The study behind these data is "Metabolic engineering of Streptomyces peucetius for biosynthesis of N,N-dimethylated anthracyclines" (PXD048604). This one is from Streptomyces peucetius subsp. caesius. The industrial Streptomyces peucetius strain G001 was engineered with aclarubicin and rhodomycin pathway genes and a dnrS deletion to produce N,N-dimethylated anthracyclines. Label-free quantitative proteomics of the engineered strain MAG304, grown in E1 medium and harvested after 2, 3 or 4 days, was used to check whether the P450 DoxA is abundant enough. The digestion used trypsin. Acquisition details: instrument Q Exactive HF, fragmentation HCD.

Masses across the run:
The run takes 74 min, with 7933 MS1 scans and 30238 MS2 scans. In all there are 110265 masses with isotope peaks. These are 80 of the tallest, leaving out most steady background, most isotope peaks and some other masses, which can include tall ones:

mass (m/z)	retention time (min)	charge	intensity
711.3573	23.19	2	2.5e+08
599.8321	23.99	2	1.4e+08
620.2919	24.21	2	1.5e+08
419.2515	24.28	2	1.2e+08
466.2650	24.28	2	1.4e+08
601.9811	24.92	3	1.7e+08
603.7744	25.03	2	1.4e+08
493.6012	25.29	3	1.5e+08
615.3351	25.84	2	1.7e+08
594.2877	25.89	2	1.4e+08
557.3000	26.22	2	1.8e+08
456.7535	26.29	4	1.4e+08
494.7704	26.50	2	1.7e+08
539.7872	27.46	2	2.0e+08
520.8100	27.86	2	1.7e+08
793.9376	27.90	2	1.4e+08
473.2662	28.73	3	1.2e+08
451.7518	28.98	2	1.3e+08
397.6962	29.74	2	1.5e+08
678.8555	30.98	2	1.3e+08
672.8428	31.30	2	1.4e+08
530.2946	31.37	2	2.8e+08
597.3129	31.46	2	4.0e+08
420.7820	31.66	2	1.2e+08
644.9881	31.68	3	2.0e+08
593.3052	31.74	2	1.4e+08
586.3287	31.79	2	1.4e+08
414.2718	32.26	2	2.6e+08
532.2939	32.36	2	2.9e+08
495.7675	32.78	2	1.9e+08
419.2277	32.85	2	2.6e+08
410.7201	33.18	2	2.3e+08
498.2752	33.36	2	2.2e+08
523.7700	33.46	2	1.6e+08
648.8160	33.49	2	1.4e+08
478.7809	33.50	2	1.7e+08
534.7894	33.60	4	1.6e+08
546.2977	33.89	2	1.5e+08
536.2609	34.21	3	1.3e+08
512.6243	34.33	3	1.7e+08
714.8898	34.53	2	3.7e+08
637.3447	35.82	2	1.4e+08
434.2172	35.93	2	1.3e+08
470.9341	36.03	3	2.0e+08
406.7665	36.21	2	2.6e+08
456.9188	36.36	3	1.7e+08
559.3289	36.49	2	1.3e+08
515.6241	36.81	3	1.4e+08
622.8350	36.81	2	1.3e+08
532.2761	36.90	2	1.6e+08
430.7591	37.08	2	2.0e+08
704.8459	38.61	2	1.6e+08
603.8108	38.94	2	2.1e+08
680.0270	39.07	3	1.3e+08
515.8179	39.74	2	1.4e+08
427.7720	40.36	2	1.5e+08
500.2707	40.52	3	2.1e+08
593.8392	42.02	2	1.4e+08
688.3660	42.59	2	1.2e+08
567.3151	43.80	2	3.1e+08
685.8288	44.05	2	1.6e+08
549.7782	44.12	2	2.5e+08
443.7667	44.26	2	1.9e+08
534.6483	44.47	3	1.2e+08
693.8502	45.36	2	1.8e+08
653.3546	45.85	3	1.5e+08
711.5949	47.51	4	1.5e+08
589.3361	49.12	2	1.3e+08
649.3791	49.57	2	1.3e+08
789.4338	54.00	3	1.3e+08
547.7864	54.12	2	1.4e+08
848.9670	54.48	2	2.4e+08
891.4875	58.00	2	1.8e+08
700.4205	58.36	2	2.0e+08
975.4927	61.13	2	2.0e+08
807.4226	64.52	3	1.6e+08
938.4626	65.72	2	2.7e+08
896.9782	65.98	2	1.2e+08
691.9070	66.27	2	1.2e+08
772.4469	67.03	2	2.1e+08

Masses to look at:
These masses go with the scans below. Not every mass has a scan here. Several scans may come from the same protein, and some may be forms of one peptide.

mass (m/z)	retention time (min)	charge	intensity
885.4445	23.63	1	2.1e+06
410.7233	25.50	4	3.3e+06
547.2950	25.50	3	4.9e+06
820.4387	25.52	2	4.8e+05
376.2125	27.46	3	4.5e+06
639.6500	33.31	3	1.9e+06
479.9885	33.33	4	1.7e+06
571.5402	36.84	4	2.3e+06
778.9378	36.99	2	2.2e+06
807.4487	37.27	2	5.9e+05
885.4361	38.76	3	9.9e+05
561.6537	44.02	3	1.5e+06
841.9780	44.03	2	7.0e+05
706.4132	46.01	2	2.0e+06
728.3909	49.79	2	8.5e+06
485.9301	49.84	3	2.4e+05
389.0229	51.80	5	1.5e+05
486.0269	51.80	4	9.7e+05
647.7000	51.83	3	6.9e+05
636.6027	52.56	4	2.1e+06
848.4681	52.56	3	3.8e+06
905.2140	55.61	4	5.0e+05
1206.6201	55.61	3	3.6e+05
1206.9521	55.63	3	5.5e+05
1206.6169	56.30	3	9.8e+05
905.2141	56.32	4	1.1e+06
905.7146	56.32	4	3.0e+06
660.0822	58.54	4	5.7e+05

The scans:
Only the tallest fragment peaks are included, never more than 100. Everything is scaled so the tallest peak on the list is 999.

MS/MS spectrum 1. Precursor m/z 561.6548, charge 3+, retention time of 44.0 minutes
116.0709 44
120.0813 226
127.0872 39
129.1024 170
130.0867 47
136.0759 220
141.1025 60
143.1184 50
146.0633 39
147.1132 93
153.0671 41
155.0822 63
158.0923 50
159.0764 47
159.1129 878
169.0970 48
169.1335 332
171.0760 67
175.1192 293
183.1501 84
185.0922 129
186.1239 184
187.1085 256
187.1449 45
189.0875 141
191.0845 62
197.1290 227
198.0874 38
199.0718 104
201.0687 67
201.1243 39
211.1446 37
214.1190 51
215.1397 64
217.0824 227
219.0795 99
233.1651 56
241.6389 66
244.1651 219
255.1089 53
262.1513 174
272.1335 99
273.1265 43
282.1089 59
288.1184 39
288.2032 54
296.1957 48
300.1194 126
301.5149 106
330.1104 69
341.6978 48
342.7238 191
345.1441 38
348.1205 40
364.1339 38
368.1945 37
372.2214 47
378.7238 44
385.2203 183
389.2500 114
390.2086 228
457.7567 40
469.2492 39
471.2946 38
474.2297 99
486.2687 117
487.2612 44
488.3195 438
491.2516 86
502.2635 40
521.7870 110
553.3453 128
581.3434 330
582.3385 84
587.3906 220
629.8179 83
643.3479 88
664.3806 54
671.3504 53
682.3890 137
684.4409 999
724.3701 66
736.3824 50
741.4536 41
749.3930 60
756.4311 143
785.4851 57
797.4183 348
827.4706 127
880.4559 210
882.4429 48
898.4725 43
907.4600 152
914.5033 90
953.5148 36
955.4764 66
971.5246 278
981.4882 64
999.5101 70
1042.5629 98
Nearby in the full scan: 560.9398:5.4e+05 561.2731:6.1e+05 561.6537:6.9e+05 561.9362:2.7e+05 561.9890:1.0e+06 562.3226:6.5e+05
Putative peptide: DRLPVTDTTPVVTLR
Confidence: 99%
Other candidates: none
From: Threonine synthase (thrC, A0ABY6IEM2)
Fragment assignments: 158.09 = y1-NH3 | 175.12 = y1 | 186.12 = y3-H2O²⁺ | 241.64 = b4²⁺ | 255.11 = b2-NH3 | 272.13 = b2 | 288.20 = y2 | 296.20 = PVV internal | 341.70 = b6²⁺ | 342.72 = y6²⁺ | 368.19 = b3-NH3 | 372.22 = y3-NH3 | 385.22 = b3 | 389.25 = y3 | 390.21 = b7-H2O²⁺ | 471.29 = y4-NH3 | 488.32 = y4 | 491.25 = b9-H2O²⁺ | 553.35 = a5 | 581.34 = b5 | 587.39 = y5 | 664.38 = b6-H2O | 682.39 = b6 | 684.44 = y6 | 785.49 = y7 | 797.42 = b7 | 880.46 = b8-H2O | 898.47 = b8 | 999.51 = b9

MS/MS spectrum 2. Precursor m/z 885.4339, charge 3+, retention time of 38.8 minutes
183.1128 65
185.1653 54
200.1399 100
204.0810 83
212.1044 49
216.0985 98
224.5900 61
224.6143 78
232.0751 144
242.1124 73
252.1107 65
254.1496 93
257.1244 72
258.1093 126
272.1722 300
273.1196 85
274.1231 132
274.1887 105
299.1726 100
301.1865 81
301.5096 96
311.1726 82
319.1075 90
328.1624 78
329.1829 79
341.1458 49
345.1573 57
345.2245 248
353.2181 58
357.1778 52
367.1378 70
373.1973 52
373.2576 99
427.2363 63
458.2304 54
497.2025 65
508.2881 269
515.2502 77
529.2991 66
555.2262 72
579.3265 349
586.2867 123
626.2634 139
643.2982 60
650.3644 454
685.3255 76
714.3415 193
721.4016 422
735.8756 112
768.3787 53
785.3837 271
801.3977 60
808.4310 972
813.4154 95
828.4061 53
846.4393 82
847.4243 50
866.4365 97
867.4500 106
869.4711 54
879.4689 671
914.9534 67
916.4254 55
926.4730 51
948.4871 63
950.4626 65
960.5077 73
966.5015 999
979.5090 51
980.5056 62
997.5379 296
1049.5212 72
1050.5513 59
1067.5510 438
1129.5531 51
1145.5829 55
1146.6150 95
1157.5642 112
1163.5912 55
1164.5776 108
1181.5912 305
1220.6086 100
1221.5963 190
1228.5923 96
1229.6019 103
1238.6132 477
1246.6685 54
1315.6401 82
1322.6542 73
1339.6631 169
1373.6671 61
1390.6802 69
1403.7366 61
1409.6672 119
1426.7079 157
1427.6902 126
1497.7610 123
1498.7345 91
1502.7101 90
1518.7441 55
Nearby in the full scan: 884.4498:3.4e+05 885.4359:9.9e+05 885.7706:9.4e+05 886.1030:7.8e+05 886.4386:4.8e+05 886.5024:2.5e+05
Putative peptide: AKEEGAQAVIC[Carbamidomethyl]ASTGNTSASAAAYAVR
Confidence: 99%
Other candidates: none
From: Threonine synthase (thrC, A0ABY6IEM2)
Fragment assignments: 183.11 = b2-NH3 | 200.14 = b2 | 204.08 = C[Carbamidomethyl]A-CO internal | 216.10 = NT internal | 232.08 = C[Carbamidomethyl]A internal | 257.12 = GAQ internal | 258.11 = EGA internal | 273.12 = TGN internal | 274.12 = IC[Carbamidomethyl] internal | 274.19 = y2 | 299.17 = QAV internal | 301.19 = a3 | 311.17 = b3-H2O | 319.11 = C[Carbamidomethyl]AS internal | 328.16 = GAQA internal | 329.18 = b3 | 345.16 = IC[Carbamidomethyl]A internal | 345.22 = y3 | 458.23 = b4 | 508.29 = y4 | 515.25 = b5 | 579.33 = y5 | 586.29 = b6 | 650.36 = y6 | 714.34 = b7 | 721.40 = y7 | 785.38 = b8 | 808.43 = y8 | 866.44 = b9-H2O | 879.47 = y9 | 948.49 = y10-H2O | 966.50 = y10 | 980.51 = b10-NH3 | 997.54 = b10 | 1067.55 = y11 | 1157.56 = b11 | 1163.59 = y12-H2O | 1164.58 = y12-NH3 | 1181.59 = y12 | 1220.61 = y13-H2O | 1221.60 = y13-NH3 | 1228.59 = b12 | 1229.60 = b12 iso1 | 1238.61 = y13 | 1315.64 = b13 | 1322.65 = y14-NH3 | 1339.66 = y14 | 1409.67 = y15-NH3 | 1426.71 = y15

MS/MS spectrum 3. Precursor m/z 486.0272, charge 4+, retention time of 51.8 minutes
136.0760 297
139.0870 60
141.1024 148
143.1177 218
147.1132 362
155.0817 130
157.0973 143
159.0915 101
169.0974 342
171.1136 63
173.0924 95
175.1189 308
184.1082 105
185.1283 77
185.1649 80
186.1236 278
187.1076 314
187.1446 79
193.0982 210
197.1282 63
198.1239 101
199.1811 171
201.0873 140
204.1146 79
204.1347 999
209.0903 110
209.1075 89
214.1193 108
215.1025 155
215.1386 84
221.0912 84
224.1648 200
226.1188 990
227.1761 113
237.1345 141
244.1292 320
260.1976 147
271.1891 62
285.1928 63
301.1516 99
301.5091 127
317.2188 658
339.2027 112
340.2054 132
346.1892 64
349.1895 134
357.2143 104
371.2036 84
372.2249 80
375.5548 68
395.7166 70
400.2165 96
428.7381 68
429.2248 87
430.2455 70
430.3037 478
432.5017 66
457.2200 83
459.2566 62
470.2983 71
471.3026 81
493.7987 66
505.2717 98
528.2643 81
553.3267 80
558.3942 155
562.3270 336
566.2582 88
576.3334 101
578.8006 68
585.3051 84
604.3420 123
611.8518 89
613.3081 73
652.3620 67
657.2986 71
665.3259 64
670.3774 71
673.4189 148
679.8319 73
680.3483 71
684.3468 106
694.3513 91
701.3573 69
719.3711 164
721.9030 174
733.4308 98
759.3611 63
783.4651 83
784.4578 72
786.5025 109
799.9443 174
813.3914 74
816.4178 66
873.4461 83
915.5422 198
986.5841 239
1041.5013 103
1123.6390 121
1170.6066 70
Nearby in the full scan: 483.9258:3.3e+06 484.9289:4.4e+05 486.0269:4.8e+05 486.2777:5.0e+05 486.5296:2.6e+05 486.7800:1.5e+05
Putative peptide: VDKGVGYVHAEIDKLLGK
Confidence: 99%
Other candidates: none
Fragment assignments: 136.08 = immonium Y | 147.11 = y1 | 186.12 = y2-H2O | 187.11 = a2 | 204.13 = y2 | 214.12 = GVG internal | 215.10 = b2 | 271.19 = y5-NH3²⁺ | 285.19 = KGV internal | 301.15 = DKG internal | 317.22 = y3 | 357.21 = IDK internal | 372.22 = a4 | 400.22 = b4 | 430.30 = y4 | 432.50 = y16⁴⁺ | 457.22 = GYVH internal | 470.30 = IDKL internal | 493.80 = y9²⁺ | 553.33 = y10-H2O²⁺ | 558.39 = y5 | 562.33 = y10²⁺ | 576.33 = y16³⁺ | 611.85 = y11²⁺ | 673.42 = y6 | 701.36 = b7-H2O | 719.37 = b7 | 721.90 = y13²⁺ | 786.50 = y7 | 799.94 = y15²⁺ | 915.54 = y8 | 986.58 = y9 | 1123.64 = y10

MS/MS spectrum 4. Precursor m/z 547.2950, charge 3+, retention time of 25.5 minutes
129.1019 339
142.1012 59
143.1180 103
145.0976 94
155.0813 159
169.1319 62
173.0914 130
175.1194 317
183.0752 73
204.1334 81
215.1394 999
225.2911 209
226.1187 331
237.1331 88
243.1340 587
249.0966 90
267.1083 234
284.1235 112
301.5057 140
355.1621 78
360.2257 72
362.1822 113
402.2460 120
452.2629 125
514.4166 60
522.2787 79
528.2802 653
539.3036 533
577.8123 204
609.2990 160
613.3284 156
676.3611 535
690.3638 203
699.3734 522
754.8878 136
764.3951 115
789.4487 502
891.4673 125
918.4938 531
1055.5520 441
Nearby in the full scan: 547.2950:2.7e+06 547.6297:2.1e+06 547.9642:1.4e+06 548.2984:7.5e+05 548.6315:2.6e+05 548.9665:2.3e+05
Putative peptide: LEATAVHELHHNLR
Confidence: 99%
Other candidates: none
Fragment assignments: 145.10 = AT-CO internal | 155.08 = AT-H2O internal | 173.09 = AT internal | 175.12 = y1 | 215.14 = a2 | 237.13 = VH internal | 243.13 = b2 | 249.10 = HE-H2O internal | 267.11 = HE internal | 402.25 = y3 | 522.28 = y4-NH3 | 528.28 = y8²⁺ | 539.30 = y4 | 577.81 = y9²⁺ | 613.33 = y10²⁺ | 676.36 = y5 | 690.36 = y12-H2O²⁺ | 699.37 = y12²⁺ | 754.89 = y13-H2O²⁺ | 789.45 = y6 | 918.49 = y7 | 1055.55 = y8

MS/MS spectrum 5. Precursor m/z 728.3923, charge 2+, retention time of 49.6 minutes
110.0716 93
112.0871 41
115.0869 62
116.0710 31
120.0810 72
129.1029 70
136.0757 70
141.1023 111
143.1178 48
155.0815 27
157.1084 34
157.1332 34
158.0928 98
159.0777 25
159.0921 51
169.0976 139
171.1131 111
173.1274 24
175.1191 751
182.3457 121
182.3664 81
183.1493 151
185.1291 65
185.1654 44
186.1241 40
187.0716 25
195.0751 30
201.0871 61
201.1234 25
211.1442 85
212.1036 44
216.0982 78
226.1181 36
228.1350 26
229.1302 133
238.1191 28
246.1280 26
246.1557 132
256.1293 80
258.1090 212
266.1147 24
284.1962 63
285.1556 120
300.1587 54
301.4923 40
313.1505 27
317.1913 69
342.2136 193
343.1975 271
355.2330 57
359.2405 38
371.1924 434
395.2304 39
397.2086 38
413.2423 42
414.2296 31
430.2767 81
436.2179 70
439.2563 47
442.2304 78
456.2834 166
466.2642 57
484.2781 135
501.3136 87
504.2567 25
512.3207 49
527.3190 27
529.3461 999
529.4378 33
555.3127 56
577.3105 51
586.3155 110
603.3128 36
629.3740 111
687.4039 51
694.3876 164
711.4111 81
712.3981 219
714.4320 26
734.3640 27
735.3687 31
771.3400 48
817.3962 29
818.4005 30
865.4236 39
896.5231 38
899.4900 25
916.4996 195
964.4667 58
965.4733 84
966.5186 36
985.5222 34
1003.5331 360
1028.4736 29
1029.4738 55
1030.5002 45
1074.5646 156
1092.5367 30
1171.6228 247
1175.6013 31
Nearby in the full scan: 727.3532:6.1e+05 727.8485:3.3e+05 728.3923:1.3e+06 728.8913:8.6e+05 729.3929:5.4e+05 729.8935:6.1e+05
Putative peptide: IGNPASWTQALAAR
Confidence: 99%
Other candidates: none
From: Threonine synthase (thrC, A0ABY6IEM2)
Fragment assignments: 112.09 = immonium R-NH3 | 143.12 = a2 | 157.11 = y1-H2O | 158.09 = y1-NH3 | 159.09 = immonium W | 171.11 = b2 | 175.12 = y1 | 229.13 = y2-NH3 | 238.12 = PAS-H2O internal | 246.16 = y2 | 256.13 = PAS internal | 285.16 = b3 | 317.19 = y3 | 430.28 = y4 | 436.22 = b5-NH3 | 501.31 = y5 | 577.31 = y11-H2O²⁺ | 586.32 = y11²⁺ | 629.37 = y6 | 916.50 = y8 | 985.52 = y9-H2O | 1003.53 = y9 | 1074.56 = y10 | 1171.62 = y11

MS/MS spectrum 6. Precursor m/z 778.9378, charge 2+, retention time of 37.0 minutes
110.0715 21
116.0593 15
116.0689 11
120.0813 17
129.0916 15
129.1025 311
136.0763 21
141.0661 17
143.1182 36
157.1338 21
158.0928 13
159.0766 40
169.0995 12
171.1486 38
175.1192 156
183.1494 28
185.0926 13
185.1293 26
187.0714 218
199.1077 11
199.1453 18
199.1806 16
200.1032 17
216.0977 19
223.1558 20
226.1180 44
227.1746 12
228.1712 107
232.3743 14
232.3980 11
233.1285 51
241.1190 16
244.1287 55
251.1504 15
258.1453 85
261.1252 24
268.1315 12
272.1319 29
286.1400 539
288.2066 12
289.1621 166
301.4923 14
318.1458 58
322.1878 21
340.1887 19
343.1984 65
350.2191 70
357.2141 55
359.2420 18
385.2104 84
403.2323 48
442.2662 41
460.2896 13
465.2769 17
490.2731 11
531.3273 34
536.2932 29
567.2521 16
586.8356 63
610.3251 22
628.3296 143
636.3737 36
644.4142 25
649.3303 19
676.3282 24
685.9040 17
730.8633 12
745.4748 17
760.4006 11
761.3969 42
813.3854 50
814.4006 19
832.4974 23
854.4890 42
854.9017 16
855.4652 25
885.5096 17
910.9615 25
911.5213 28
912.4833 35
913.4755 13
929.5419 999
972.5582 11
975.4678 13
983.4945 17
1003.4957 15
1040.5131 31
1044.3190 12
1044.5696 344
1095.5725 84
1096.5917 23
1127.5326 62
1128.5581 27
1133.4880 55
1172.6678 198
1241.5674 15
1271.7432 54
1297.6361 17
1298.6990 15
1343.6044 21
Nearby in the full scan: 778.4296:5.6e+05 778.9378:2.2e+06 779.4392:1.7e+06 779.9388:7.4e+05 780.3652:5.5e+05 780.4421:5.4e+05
Putative peptide: GEVVKDPSTIATAIR
Confidence: 99%
Other candidates: none
From: Threonine synthase (thrC, A0ABY6IEM2)
Fragment assignments: 157.13 = IA-CO internal | 158.09 = y1-NH3 | 159.08 = a2 | 171.15 = VV-CO internal | 175.12 = y1 | 185.09 = PS internal | 185.13 = IA internal | 187.07 = b2 | 199.15 = VV internal | 228.17 = VK internal | 244.13 = KD internal | 258.15 = a3 | 268.13 = b3-H2O | 286.14 = b3 | 288.21 = y2 | 343.20 = VKD internal | 357.21 = a4 | 359.24 = y3 | 385.21 = b4 | 442.27 = VVKD internal | 460.29 = y4 | 465.28 = y9²⁺ | 531.33 = y5 | 586.84 = y11²⁺ | 610.33 = b6-H2O | 628.33 = b6 | 636.37 = y12²⁺ | 644.41 = y6 | 685.90 = y13²⁺ | 832.50 = y8 | 911.52 = y9-H2O | 913.48 = b9 | 929.54 = y9 | 1044.57 = y10 | 1172.67 = y11 | 1271.74 = y12

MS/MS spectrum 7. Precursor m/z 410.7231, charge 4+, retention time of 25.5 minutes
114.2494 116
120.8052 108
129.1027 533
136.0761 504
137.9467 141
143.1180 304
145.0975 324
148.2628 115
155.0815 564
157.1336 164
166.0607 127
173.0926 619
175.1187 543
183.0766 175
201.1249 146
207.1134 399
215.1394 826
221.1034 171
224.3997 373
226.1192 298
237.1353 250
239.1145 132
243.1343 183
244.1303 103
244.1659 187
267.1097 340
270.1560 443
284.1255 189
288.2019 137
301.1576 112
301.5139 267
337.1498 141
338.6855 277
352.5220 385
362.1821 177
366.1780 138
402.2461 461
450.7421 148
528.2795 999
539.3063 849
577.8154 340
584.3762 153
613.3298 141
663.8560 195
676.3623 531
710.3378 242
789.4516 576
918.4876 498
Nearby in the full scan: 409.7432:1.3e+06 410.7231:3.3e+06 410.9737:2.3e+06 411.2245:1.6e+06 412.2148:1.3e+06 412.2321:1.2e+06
The same neutral mass as scan 4, at another charge and at about the same time. Shared peaks include scan 4's y3, y4, y5, y6, y7, y8²⁺, y9²⁺ and y10²⁺.
Putative peptide: LEATAVHELHHNLR
Confidence: 99%
Other candidates: none
Fragment assignments: 145.10 = AT-CO internal | 155.08 = AT-H2O internal | 173.09 = AT internal | 175.12 = y1 | 215.14 = a2 | 226.12 = ATA-H2O internal | 237.14 = VH internal | 239.11 = HE-CO internal | 243.13 = b2 | 244.13 = ATA internal | 267.11 = HE internal | 270.16 = y4²⁺ | 288.20 = y2 | 338.69 = y5²⁺ | 352.52 = y8³⁺ | 366.18 = VHE internal | 402.25 = y3 | 450.74 = y7-H2O²⁺ | 528.28 = y8²⁺ | 539.31 = y4 | 577.82 = y9²⁺ | 613.33 = y10²⁺ | 663.86 = y11²⁺ | 676.36 = y5 | 789.45 = y6 | 918.49 = y7

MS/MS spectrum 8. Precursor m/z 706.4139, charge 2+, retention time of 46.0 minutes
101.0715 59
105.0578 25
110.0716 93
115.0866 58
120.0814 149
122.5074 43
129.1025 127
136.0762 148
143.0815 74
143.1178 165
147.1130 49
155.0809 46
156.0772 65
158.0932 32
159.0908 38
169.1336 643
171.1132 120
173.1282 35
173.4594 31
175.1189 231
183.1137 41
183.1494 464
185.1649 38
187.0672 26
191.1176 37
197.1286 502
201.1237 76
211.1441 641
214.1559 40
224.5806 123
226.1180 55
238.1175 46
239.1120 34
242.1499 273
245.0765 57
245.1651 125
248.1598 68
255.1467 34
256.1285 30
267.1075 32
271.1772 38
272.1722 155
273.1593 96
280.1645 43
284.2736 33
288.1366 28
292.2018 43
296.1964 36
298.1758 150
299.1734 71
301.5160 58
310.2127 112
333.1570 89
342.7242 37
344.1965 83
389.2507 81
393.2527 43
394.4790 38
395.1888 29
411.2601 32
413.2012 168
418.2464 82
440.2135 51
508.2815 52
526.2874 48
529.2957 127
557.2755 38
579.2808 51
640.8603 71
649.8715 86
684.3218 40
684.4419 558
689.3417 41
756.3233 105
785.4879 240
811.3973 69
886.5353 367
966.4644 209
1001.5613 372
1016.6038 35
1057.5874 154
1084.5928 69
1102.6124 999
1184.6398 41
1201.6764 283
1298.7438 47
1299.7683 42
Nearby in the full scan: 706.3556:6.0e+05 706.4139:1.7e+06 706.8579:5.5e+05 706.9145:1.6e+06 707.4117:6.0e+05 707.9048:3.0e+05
Relative to scan 1, the neutral mass is about 271.13 Da lighter. Shared peaks include that scan's y1, y3, y6, y6²⁺ and y7. Shifted by that mass: that scan's b5 to 310.21 (b3 here), b6 to 411.26 (b4 here), b7 to 526.29 (b5 here).
Putative peptide: LPVTDTTPVVTLR
Confidence: 99%
Other candidates: none
From: Threonine synthase (thrC, A0ABY6IEM2)
Fragment assignments: 158.09 = y1-NH3 | 169.13 = PV-CO internal | 173.13 = VT-CO internal | 175.12 = y1 | 183.11 = VT-H2O internal | 183.15 = a2 | 197.13 = PV internal | 201.12 = VT internal | 211.14 = b2 | 271.18 = y2-NH3 | 280.16 = PVT-H2O internal | 292.20 = b3-H2O | 296.20 = PVV internal | 298.18 = PVT internal | 310.21 = b3 | 342.72 = y6²⁺ | 389.25 = y3 | 411.26 = b4 | 413.20 = PVTD internal | 508.28 = b5-H2O | 526.29 = b5 | 640.86 = y12-H2O²⁺ | 649.87 = y12²⁺ | 684.44 = y6 | 785.49 = y7 | 886.54 = y8 | 1001.56 = y9 | 1084.59 = y10-H2O | 1102.61 = y10 | 1201.68 = y11
Further peaks fit a co-eluting peptide: GIAGFPLTGGEQQH (2+, m/z 706.35): 156.08 = y1 | 171.11 = b2 | 242.15 = b3 | 299.17 = b4 | 756.32 = y7 | 966.46 = y9

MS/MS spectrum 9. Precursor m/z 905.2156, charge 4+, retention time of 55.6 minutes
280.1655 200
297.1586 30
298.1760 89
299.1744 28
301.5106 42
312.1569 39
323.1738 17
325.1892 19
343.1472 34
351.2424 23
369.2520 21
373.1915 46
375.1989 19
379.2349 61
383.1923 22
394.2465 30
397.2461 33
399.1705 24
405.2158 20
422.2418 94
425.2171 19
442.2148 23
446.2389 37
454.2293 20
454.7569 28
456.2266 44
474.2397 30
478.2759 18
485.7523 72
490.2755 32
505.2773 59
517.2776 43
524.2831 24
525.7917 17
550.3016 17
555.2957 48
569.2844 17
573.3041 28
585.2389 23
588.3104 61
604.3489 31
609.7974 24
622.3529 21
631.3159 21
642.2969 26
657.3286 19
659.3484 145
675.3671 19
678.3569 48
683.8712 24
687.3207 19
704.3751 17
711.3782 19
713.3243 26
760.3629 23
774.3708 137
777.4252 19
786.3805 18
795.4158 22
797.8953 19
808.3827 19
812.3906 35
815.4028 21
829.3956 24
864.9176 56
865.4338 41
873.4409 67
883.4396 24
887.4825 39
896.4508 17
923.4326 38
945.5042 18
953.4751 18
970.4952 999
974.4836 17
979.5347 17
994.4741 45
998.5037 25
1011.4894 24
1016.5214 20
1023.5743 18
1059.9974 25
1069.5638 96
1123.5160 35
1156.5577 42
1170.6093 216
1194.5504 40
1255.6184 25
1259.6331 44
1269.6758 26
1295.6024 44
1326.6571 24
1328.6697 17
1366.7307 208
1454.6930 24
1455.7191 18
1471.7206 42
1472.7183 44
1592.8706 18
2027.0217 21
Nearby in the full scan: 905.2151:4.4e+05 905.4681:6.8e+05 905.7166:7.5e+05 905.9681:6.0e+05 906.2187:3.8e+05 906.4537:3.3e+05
Putative peptide: IVC[Carbamidomethyl]TVTGN[Deamidated]GLKDPDWAVAGAPQPVTVPVDAAAAAER
Confidence: 85%
Other candidates: none
From: Threonine synthase (thrC, A0ABY6IEM2)
Fragment assignments: 280.17 = PVT-H2O internal | 297.16 = APQ internal | 298.18 = PVT internal | 299.17 = AVAG internal | 312.16 = PVD internal | 323.17 = PQP internal | 325.19 = QPV internal | 373.19 = b3 | 375.20 = y3 | 383.19 = PVDA internal | 397.25 = PVTV internal | 422.24 = PQPV internal | 446.24 = y4 | 454.23 = PVDAA internal | 456.23 = b4-H2O | 474.24 = b4 | 485.75 = y10²⁺ | 517.28 = y5 | 555.30 = b5-H2O | 573.30 = b5 | 588.31 = y6 | 622.35 = PQPVTV internal | 659.35 = y7 | 675.37 = y14-NH3²⁺ | 683.87 = y14²⁺ | 774.37 = y8 | 829.40 = b15²⁺ | 864.92 = b16²⁺ | 873.44 = y9 | 945.50 = y20²⁺ | 953.48 = y10-NH3 | 970.50 = y10 | 998.50 = b10-H2O | 1016.52 = b10 | 1069.56 = y11 | 1170.61 = y12 | 1259.63 = b12 | 1269.68 = y13 | 1366.73 = y14 | 1454.69 = b14-NH3 | 1471.72 = b14 | 1472.72 = b14 iso1 | 2027.02 = b20

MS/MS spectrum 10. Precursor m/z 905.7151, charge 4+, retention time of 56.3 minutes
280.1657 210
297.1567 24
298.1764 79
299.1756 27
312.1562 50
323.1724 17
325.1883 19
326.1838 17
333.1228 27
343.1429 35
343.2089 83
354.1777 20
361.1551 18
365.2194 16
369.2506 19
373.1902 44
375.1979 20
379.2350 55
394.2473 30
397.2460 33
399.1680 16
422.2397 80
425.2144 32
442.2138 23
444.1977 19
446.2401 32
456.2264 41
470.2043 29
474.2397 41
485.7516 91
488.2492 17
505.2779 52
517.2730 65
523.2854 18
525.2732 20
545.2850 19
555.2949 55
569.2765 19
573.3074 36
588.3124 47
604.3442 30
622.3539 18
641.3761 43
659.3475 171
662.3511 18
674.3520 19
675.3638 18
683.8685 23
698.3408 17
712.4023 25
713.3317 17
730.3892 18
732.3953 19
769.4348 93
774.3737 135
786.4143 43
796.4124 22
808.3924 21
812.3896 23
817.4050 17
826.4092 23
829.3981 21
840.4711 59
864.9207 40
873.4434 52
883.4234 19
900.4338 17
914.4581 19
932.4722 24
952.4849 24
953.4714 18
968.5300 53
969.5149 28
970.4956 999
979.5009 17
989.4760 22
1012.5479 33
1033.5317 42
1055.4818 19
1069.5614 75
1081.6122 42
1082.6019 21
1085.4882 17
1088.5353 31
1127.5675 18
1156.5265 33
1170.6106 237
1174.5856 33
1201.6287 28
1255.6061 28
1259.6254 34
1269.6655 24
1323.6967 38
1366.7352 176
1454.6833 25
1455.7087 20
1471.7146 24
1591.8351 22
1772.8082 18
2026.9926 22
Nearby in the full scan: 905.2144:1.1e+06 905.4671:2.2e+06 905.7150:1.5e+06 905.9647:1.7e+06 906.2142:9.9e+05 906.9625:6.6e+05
Putative peptide: IVC[Carbamidomethyl]TVTGN[Deamidated]GLKDPDWAVAGAPQPVTVPVDAAAAAER at M+2
Confidence: 90%
Other candidates: none
From: Threonine synthase (thrC, A0ABY6IEM2)
Fragment assignments: 280.17 = PVT-H2O internal | 297.16 = APQ internal | 298.18 = PVT internal | 312.16 = PVD internal | 323.17 = PQP internal | 325.19 = QPV internal | 343.14 = VC[Carbamidomethyl]T-H2O internal | 354.18 = GAPQ internal | 361.16 = VC[Carbamidomethyl]T internal | 373.19 = b3 | 375.20 = y3 | 397.25 = PVTV internal | 399.17 = PDW internal | 422.24 = PQPV internal | 446.24 = y4 | 456.23 = b4-H2O | 470.20 = PDWA internal | 474.24 = b4 | 485.75 = y10²⁺ | 517.27 = y5 | 523.29 = PQPVT internal | 555.29 = b5-H2O | 573.31 = b5 | 588.31 = y6 | 622.35 = PQPVTV internal | 659.35 = y7 | 674.35 = b6 | 675.36 = y14-NH3²⁺ | 683.87 = y14²⁺ | 774.37 = y8 | 829.40 = b15²⁺ | 864.92 = b16²⁺ | 873.44 = y9 | 914.46 = b17²⁺ | 952.48 = y10-H2O | 953.47 = y10-NH3 | 970.50 = y10 | 1069.56 = y11 | 1127.57 = b11-NH3 | 1170.61 = y12 | 1259.63 = b12 | 1269.67 = y13 | 1366.74 = y14 | 1454.68 = b14-NH3 | 1471.71 = b14 | 1591.84 = y16 | 2026.99 = b20

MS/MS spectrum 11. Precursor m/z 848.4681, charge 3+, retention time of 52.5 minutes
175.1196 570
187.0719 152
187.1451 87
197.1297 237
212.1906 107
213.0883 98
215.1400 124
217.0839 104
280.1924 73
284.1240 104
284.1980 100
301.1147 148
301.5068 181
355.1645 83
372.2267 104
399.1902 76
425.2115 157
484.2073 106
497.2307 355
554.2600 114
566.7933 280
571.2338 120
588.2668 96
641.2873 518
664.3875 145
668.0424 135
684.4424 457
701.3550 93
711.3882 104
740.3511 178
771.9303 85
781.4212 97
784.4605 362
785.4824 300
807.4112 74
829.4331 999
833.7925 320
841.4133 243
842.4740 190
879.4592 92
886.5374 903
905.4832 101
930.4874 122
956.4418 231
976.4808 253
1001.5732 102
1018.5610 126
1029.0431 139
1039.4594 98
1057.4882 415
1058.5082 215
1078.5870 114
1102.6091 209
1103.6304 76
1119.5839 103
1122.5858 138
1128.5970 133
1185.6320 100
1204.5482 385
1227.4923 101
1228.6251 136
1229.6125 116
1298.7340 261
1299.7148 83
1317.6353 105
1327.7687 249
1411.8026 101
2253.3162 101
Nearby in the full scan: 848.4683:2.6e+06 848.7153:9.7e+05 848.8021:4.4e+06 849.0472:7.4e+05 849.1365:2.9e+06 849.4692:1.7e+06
Against scan 1, this peptide measures about 860.44 Da heavier. Recurring here: scan 1's y1, y6 and y7. Shifted by that mass, divided by the ion's charge: that scan's b6²⁺ to 771.93 (b13²⁺ here).
Putative peptide: GIIEEYRDRLPVTDTTPVVTLR
Confidence: 99%
Other candidates: none
From: Threonine synthase (thrC, A0ABY6IEM2)
Fragment assignments: 175.12 = y1 | 187.15 = TL-CO internal | 197.13 = PV internal | 215.14 = TL internal | 217.08 = TD internal | 284.20 = b3 | 372.23 = y3-NH3 | 566.79 = b9²⁺ | 684.44 = y6 | 771.93 = b13²⁺ | 784.46 = y14²⁺ | 785.48 = y7 | 829.43 = b14²⁺ | 842.47 = parent-H2O³⁺ | 886.54 = y8 | 930.49 = b16²⁺ | 976.48 = b8 | 1001.57 = y9 | 1102.61 = y10 | 1119.58 = b20-H2O²⁺ | 1128.60 = b20²⁺ | 1228.63 = b10-NH3 | 1298.73 = y12 | 1411.80 = y13

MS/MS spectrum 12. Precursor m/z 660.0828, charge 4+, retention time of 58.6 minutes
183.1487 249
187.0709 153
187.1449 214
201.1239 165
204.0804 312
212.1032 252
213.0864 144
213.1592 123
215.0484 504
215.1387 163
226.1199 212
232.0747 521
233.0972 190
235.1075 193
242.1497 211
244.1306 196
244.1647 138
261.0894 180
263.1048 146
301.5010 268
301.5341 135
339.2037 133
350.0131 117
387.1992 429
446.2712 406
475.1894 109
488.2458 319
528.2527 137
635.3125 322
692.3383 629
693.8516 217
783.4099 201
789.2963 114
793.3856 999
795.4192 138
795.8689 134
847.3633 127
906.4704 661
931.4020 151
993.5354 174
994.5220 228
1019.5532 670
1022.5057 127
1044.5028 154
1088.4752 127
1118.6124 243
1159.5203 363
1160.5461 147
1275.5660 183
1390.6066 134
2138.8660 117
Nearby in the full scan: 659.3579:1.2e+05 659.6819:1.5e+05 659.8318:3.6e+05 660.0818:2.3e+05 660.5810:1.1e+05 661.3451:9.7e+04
Putative peptide: unknown

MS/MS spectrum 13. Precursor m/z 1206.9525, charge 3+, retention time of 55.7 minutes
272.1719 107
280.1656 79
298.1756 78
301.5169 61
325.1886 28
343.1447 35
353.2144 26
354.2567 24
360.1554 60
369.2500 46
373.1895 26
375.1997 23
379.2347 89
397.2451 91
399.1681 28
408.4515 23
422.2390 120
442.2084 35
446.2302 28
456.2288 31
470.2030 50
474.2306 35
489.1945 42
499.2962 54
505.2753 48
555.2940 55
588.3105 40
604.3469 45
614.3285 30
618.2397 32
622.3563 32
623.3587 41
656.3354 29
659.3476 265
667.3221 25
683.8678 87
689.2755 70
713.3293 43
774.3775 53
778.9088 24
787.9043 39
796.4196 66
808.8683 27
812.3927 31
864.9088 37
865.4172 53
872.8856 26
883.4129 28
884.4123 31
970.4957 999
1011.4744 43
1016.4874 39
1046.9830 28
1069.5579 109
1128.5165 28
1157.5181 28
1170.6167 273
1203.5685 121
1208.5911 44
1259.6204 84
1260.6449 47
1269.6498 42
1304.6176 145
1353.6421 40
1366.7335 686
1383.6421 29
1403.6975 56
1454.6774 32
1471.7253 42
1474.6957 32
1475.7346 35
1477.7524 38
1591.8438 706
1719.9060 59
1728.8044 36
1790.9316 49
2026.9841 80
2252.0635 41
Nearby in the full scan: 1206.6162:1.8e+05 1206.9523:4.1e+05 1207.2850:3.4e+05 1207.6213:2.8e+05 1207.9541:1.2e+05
Putative peptide: IVC[Carbamidomethyl]TVTGN[Deamidated]GLKDPDWAVAGAPQPVTVPVDAAAAAER at M+1
Confidence: 90%
Other candidates: none
From: Threonine synthase (thrC, A0ABY6IEM2)
Fragment assignments: 280.17 = PVT-H2O internal | 298.18 = PVT internal | 325.19 = QPV internal | 373.19 = b3 | 375.20 = y3 | 397.25 = PVTV internal | 399.17 = PDW internal | 422.24 = PQPV internal | 446.23 = y4 | 456.23 = b4-H2O | 470.20 = PDWA internal | 474.23 = b4 | 555.29 = b5-H2O | 588.31 = y6 | 622.36 = PQPVTV internal | 623.36 = PQPVTV internal iso1 | 656.34 = b6-H2O | 659.35 = y7 | 683.87 = y14²⁺ | 774.38 = y8 | 787.90 = y16-NH3²⁺ | 796.42 = y16²⁺ | 864.91 = b16²⁺ | 865.42 = b16²⁺ iso1 | 970.50 = y10 | 1069.56 = y11 | 1170.62 = y12 | 1259.62 = b12 | 1366.73 = y14 | 1454.68 = b14-NH3 | 1471.73 = b14 | 1477.75 = y15-NH3 | 1591.84 = y16 | 1719.91 = y18 | 1728.80 = b16 | 1790.93 = y19 | 2026.98 = b20 | 2252.06 = b22

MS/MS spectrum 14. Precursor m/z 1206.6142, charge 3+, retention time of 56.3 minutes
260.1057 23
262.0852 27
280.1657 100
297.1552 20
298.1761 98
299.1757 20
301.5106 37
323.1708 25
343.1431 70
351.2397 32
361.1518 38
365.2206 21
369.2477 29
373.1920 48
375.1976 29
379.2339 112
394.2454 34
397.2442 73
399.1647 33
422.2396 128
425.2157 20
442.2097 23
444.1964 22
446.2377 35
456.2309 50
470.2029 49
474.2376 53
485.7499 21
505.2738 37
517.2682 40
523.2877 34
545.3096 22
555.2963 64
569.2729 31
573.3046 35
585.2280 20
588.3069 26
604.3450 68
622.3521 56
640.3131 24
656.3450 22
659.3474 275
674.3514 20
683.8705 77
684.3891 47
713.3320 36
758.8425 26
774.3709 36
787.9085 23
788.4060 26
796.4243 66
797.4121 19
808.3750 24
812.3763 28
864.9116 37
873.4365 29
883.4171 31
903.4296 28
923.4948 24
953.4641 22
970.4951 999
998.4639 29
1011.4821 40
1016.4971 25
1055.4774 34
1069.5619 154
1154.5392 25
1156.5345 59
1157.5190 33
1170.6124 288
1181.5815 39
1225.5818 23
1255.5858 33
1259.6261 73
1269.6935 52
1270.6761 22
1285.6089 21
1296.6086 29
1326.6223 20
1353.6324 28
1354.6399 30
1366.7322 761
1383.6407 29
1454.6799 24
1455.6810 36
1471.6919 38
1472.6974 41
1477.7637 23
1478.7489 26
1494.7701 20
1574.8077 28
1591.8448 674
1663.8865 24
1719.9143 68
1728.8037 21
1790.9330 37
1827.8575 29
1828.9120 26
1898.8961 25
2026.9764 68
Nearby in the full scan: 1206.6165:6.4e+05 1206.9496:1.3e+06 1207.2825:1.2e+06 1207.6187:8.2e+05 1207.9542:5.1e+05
The same neutral mass as scan 9, at another charge. Shared peaks include that scan's y9, y10, y10²⁺, y11, y12, y13, y14 and y14²⁺.
Putative peptide: IVC[Carbamidomethyl]TVTGN[Deamidated]GLKDPDWAVAGAPQPVTVPVDAAAAAER
Confidence: 95%
Other candidates: none
From: Threonine synthase (thrC, A0ABY6IEM2)
Fragment assignments: 260.11 = VC[Carbamidomethyl] internal | 262.09 = C[Carbamidomethyl]T internal | 280.17 = PVT-H2O internal | 297.16 = APQ internal | 298.18 = PVT internal | 323.17 = PQP internal | 343.14 = VC[Carbamidomethyl]T-H2O internal | 361.15 = VC[Carbamidomethyl]T internal | 373.19 = b3 | 375.20 = y3 | 397.24 = PVTV internal | 399.16 = PDW internal | 422.24 = PQPV internal | 446.24 = y4 | 456.23 = b4-H2O | 470.20 = PDWA internal | 474.24 = b4 | 485.75 = y10²⁺ | 517.27 = y5 | 523.29 = PQPVT internal | 545.31 = a5 | 555.30 = b5-H2O | 569.27 = PDWAV internal | 573.30 = b5 | 588.31 = y6 | 622.35 = PQPVTV internal | 656.35 = b6-H2O | 659.35 = y7 | 674.35 = b6 | 683.87 = y14²⁺ | 774.37 = y8 | 787.91 = y16-NH3²⁺ | 788.41 = y16-NH3²⁺ iso1 | 796.42 = y16²⁺ | 864.91 = b16²⁺ | 873.44 = y9 | 903.43 = b9 | 953.46 = y10-NH3 | 970.50 = y10 | 1016.50 = b10 | 1069.56 = y11 | 1170.61 = y12 | 1259.63 = b12 | 1269.69 = y13 | 1366.73 = y14 | 1454.68 = b14-NH3 | 1455.68 = b14-NH3 iso1 | 1471.69 = b14 | 1472.70 = b14 iso1 | 1477.76 = y15-NH3 | 1494.77 = y15 | 1574.81 = y16-NH3 | 1591.84 = y16 | 1719.91 = y18 | 1728.80 = b16 | 1790.93 = y19 | 1898.90 = b18 | 2026.98 = b20

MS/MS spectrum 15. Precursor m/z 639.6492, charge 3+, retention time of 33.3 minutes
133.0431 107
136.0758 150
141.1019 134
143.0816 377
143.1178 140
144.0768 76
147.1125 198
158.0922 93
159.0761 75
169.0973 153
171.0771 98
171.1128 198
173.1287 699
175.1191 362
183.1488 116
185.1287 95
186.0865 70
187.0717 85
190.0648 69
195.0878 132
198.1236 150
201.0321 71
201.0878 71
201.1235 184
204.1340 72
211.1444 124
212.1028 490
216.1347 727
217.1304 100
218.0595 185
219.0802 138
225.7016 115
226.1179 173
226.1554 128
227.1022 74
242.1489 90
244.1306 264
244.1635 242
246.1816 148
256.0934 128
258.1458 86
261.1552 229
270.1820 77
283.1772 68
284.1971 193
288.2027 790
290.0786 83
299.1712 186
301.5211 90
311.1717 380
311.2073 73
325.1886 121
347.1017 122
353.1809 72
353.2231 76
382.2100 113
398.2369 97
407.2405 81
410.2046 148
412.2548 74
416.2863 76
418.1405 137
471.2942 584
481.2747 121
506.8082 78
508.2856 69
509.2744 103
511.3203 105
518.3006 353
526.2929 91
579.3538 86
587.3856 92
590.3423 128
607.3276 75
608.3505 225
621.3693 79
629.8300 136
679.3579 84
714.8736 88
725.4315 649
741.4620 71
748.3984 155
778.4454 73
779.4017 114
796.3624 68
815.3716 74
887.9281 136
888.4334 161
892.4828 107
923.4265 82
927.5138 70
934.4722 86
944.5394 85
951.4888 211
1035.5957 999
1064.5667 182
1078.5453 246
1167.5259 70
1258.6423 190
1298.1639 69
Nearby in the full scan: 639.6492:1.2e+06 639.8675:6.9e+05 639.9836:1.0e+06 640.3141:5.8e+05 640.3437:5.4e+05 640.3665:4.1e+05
Putative peptide: AAGC[Carbamidomethyl]EAVGHLVEDHPLNK
Confidence: 99%
Other candidates: none
From: Indole-3-glycerol phosphate synthase (OGH68_29360, A0ABY6IDS0)
Fragment assignments: 133.04 = immonium C(cam) | 143.08 = b2 | 147.11 = y1 | 244.13 = y2-NH3 | 261.16 = y2 | 471.29 = y4 | 608.35 = y5 | 629.83 = y11²⁺ | 679.36 = y12²⁺ | 714.87 = y13²⁺ | 779.40 = y14²⁺ | 887.93 = y16²⁺ | 888.43 = y16²⁺ iso1 | 934.47 = y8-NH3 | 951.49 = y8 | 1064.57 = y9 | 1258.64 = y11

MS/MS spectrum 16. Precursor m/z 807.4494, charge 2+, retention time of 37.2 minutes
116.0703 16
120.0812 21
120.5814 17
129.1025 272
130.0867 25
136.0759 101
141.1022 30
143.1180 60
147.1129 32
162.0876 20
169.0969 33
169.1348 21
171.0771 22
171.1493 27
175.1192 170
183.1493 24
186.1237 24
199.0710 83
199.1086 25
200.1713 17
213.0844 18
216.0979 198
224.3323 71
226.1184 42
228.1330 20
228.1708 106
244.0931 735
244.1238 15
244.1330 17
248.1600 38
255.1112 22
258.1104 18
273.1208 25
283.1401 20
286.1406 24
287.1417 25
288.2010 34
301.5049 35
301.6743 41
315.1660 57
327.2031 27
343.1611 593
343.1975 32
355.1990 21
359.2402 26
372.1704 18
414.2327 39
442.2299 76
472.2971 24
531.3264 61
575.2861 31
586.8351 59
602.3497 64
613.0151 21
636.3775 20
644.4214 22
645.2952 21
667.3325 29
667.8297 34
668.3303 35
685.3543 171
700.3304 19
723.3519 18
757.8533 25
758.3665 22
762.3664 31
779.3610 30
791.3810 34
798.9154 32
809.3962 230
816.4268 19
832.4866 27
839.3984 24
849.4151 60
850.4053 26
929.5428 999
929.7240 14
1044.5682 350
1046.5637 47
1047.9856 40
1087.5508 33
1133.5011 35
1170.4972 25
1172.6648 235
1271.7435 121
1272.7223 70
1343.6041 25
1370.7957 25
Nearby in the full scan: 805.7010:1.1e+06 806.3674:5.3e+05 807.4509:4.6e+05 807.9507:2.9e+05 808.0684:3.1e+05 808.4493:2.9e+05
Against scan 6, the neutral mass is about 57.02 Da heavier. Recurring here: that scan's y3, y5, y8, y9, y10, y11, y11²⁺ and y12. Shifted by that mass: scan 6's b2 to 244.09, b3 to 343.16, b4 to 442.23, b6 to 685.35.
Putative peptide: [Carbamidomethyl]-GEVVKDPSTIATAIR
Confidence: 70%
Other candidates: none
From: Threonine synthase (thrC, A0ABY6IEM2), if the peptide is right
Fragment assignments: 175.12 = y1 | 216.10 = a2 | 228.17 = VK internal | 244.09 = b2 | 286.14 = PST internal | 288.20 = y2 | 315.17 = a3 | 343.16 = b3 | 343.20 = VKD internal | 359.24 = y3 | 414.23 = a4 | 442.23 = b4 | 531.33 = y5 | 586.84 = y11²⁺ | 668.33 = b6-NH3 | 685.35 = b6 | 832.49 = y8 | 929.54 = y9 | 1044.57 = y10 | 1172.66 = y11 | 1271.74 = y12 | 1370.80 = y13

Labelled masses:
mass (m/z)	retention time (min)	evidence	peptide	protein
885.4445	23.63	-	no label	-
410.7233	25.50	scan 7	LEATAVHELHHNLR	-
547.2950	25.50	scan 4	LEATAVHELHHNLR	-
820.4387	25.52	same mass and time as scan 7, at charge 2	LEATAVHELHHNLR	-
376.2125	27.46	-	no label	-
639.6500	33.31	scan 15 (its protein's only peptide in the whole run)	AAGC[Carbamidomethyl]EAVGHLVEDHPLNK	Indole-3-glycerol phosphate synthase (A0ABY6IDS0) (rests on one peptide)
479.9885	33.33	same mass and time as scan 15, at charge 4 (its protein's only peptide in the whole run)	AAGC[Carbamidomethyl]EAVGHLVEDHPLNK	Indole-3-glycerol phosphate synthase (A0ABY6IDS0) (rests on one peptide)
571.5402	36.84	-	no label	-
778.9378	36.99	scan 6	GEVVKDPSTIATAIR	thrC
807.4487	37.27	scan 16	[Carbamidomethyl]-GEVVKDPSTIATAIR (uncertain)	thrC, if the peptide is right
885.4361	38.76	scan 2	AKEEGAQAVIC[Carbamidomethyl]ASTGNTSASAAAYAVR	thrC
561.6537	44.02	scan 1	DRLPVTDTTPVVTLR	thrC
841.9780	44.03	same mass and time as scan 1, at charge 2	DRLPVTDTTPVVTLR	thrC
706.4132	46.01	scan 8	LPVTDTTPVVTLR	thrC
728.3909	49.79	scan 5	IGNPASWTQALAAR	thrC
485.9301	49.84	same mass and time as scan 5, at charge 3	IGNPASWTQALAAR	thrC
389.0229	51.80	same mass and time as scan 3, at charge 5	VDKGVGYVHAEIDKLLGK	-
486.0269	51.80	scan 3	VDKGVGYVHAEIDKLLGK	-
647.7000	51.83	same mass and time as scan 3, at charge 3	VDKGVGYVHAEIDKLLGK	-
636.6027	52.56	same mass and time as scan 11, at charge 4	GIIEEYRDRLPVTDTTPVVTLR	thrC
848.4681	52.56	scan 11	GIIEEYRDRLPVTDTTPVVTLR	thrC
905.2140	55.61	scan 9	IVC[Carbamidomethyl]TVTGN[Deamidated]GLKDPDWAVAGAPQPVTVPVDAAAAAER	thrC
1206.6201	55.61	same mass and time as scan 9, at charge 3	IVC[Carbamidomethyl]TVTGN[Deamidated]GLKDPDWAVAGAPQPVTVPVDAAAAAER	thrC
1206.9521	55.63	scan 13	IVC[Carbamidomethyl]TVTGN[Deamidated]GLKDPDWAVAGAPQPVTVPVDAAAAAER at M+1	thrC
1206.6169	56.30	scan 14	IVC[Carbamidomethyl]TVTGN[Deamidated]GLKDPDWAVAGAPQPVTVPVDAAAAAER	thrC
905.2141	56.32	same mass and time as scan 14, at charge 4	IVC[Carbamidomethyl]TVTGN[Deamidated]GLKDPDWAVAGAPQPVTVPVDAAAAAER	thrC
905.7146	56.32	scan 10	IVC[Carbamidomethyl]TVTGN[Deamidated]GLKDPDWAVAGAPQPVTVPVDAAAAAER at M+2	thrC
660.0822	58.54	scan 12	no label	-

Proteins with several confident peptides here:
- Scans 1, 2, 5, 6, 8, 9, 10, 11, 13 and 14: 7 peptides of Threonine synthase (thrC, A0ABY6IEM2). These scans cover residues 11-32, 77-103, 233-261 and 317-352 of its 356 residues. Scan 16 may belong here too.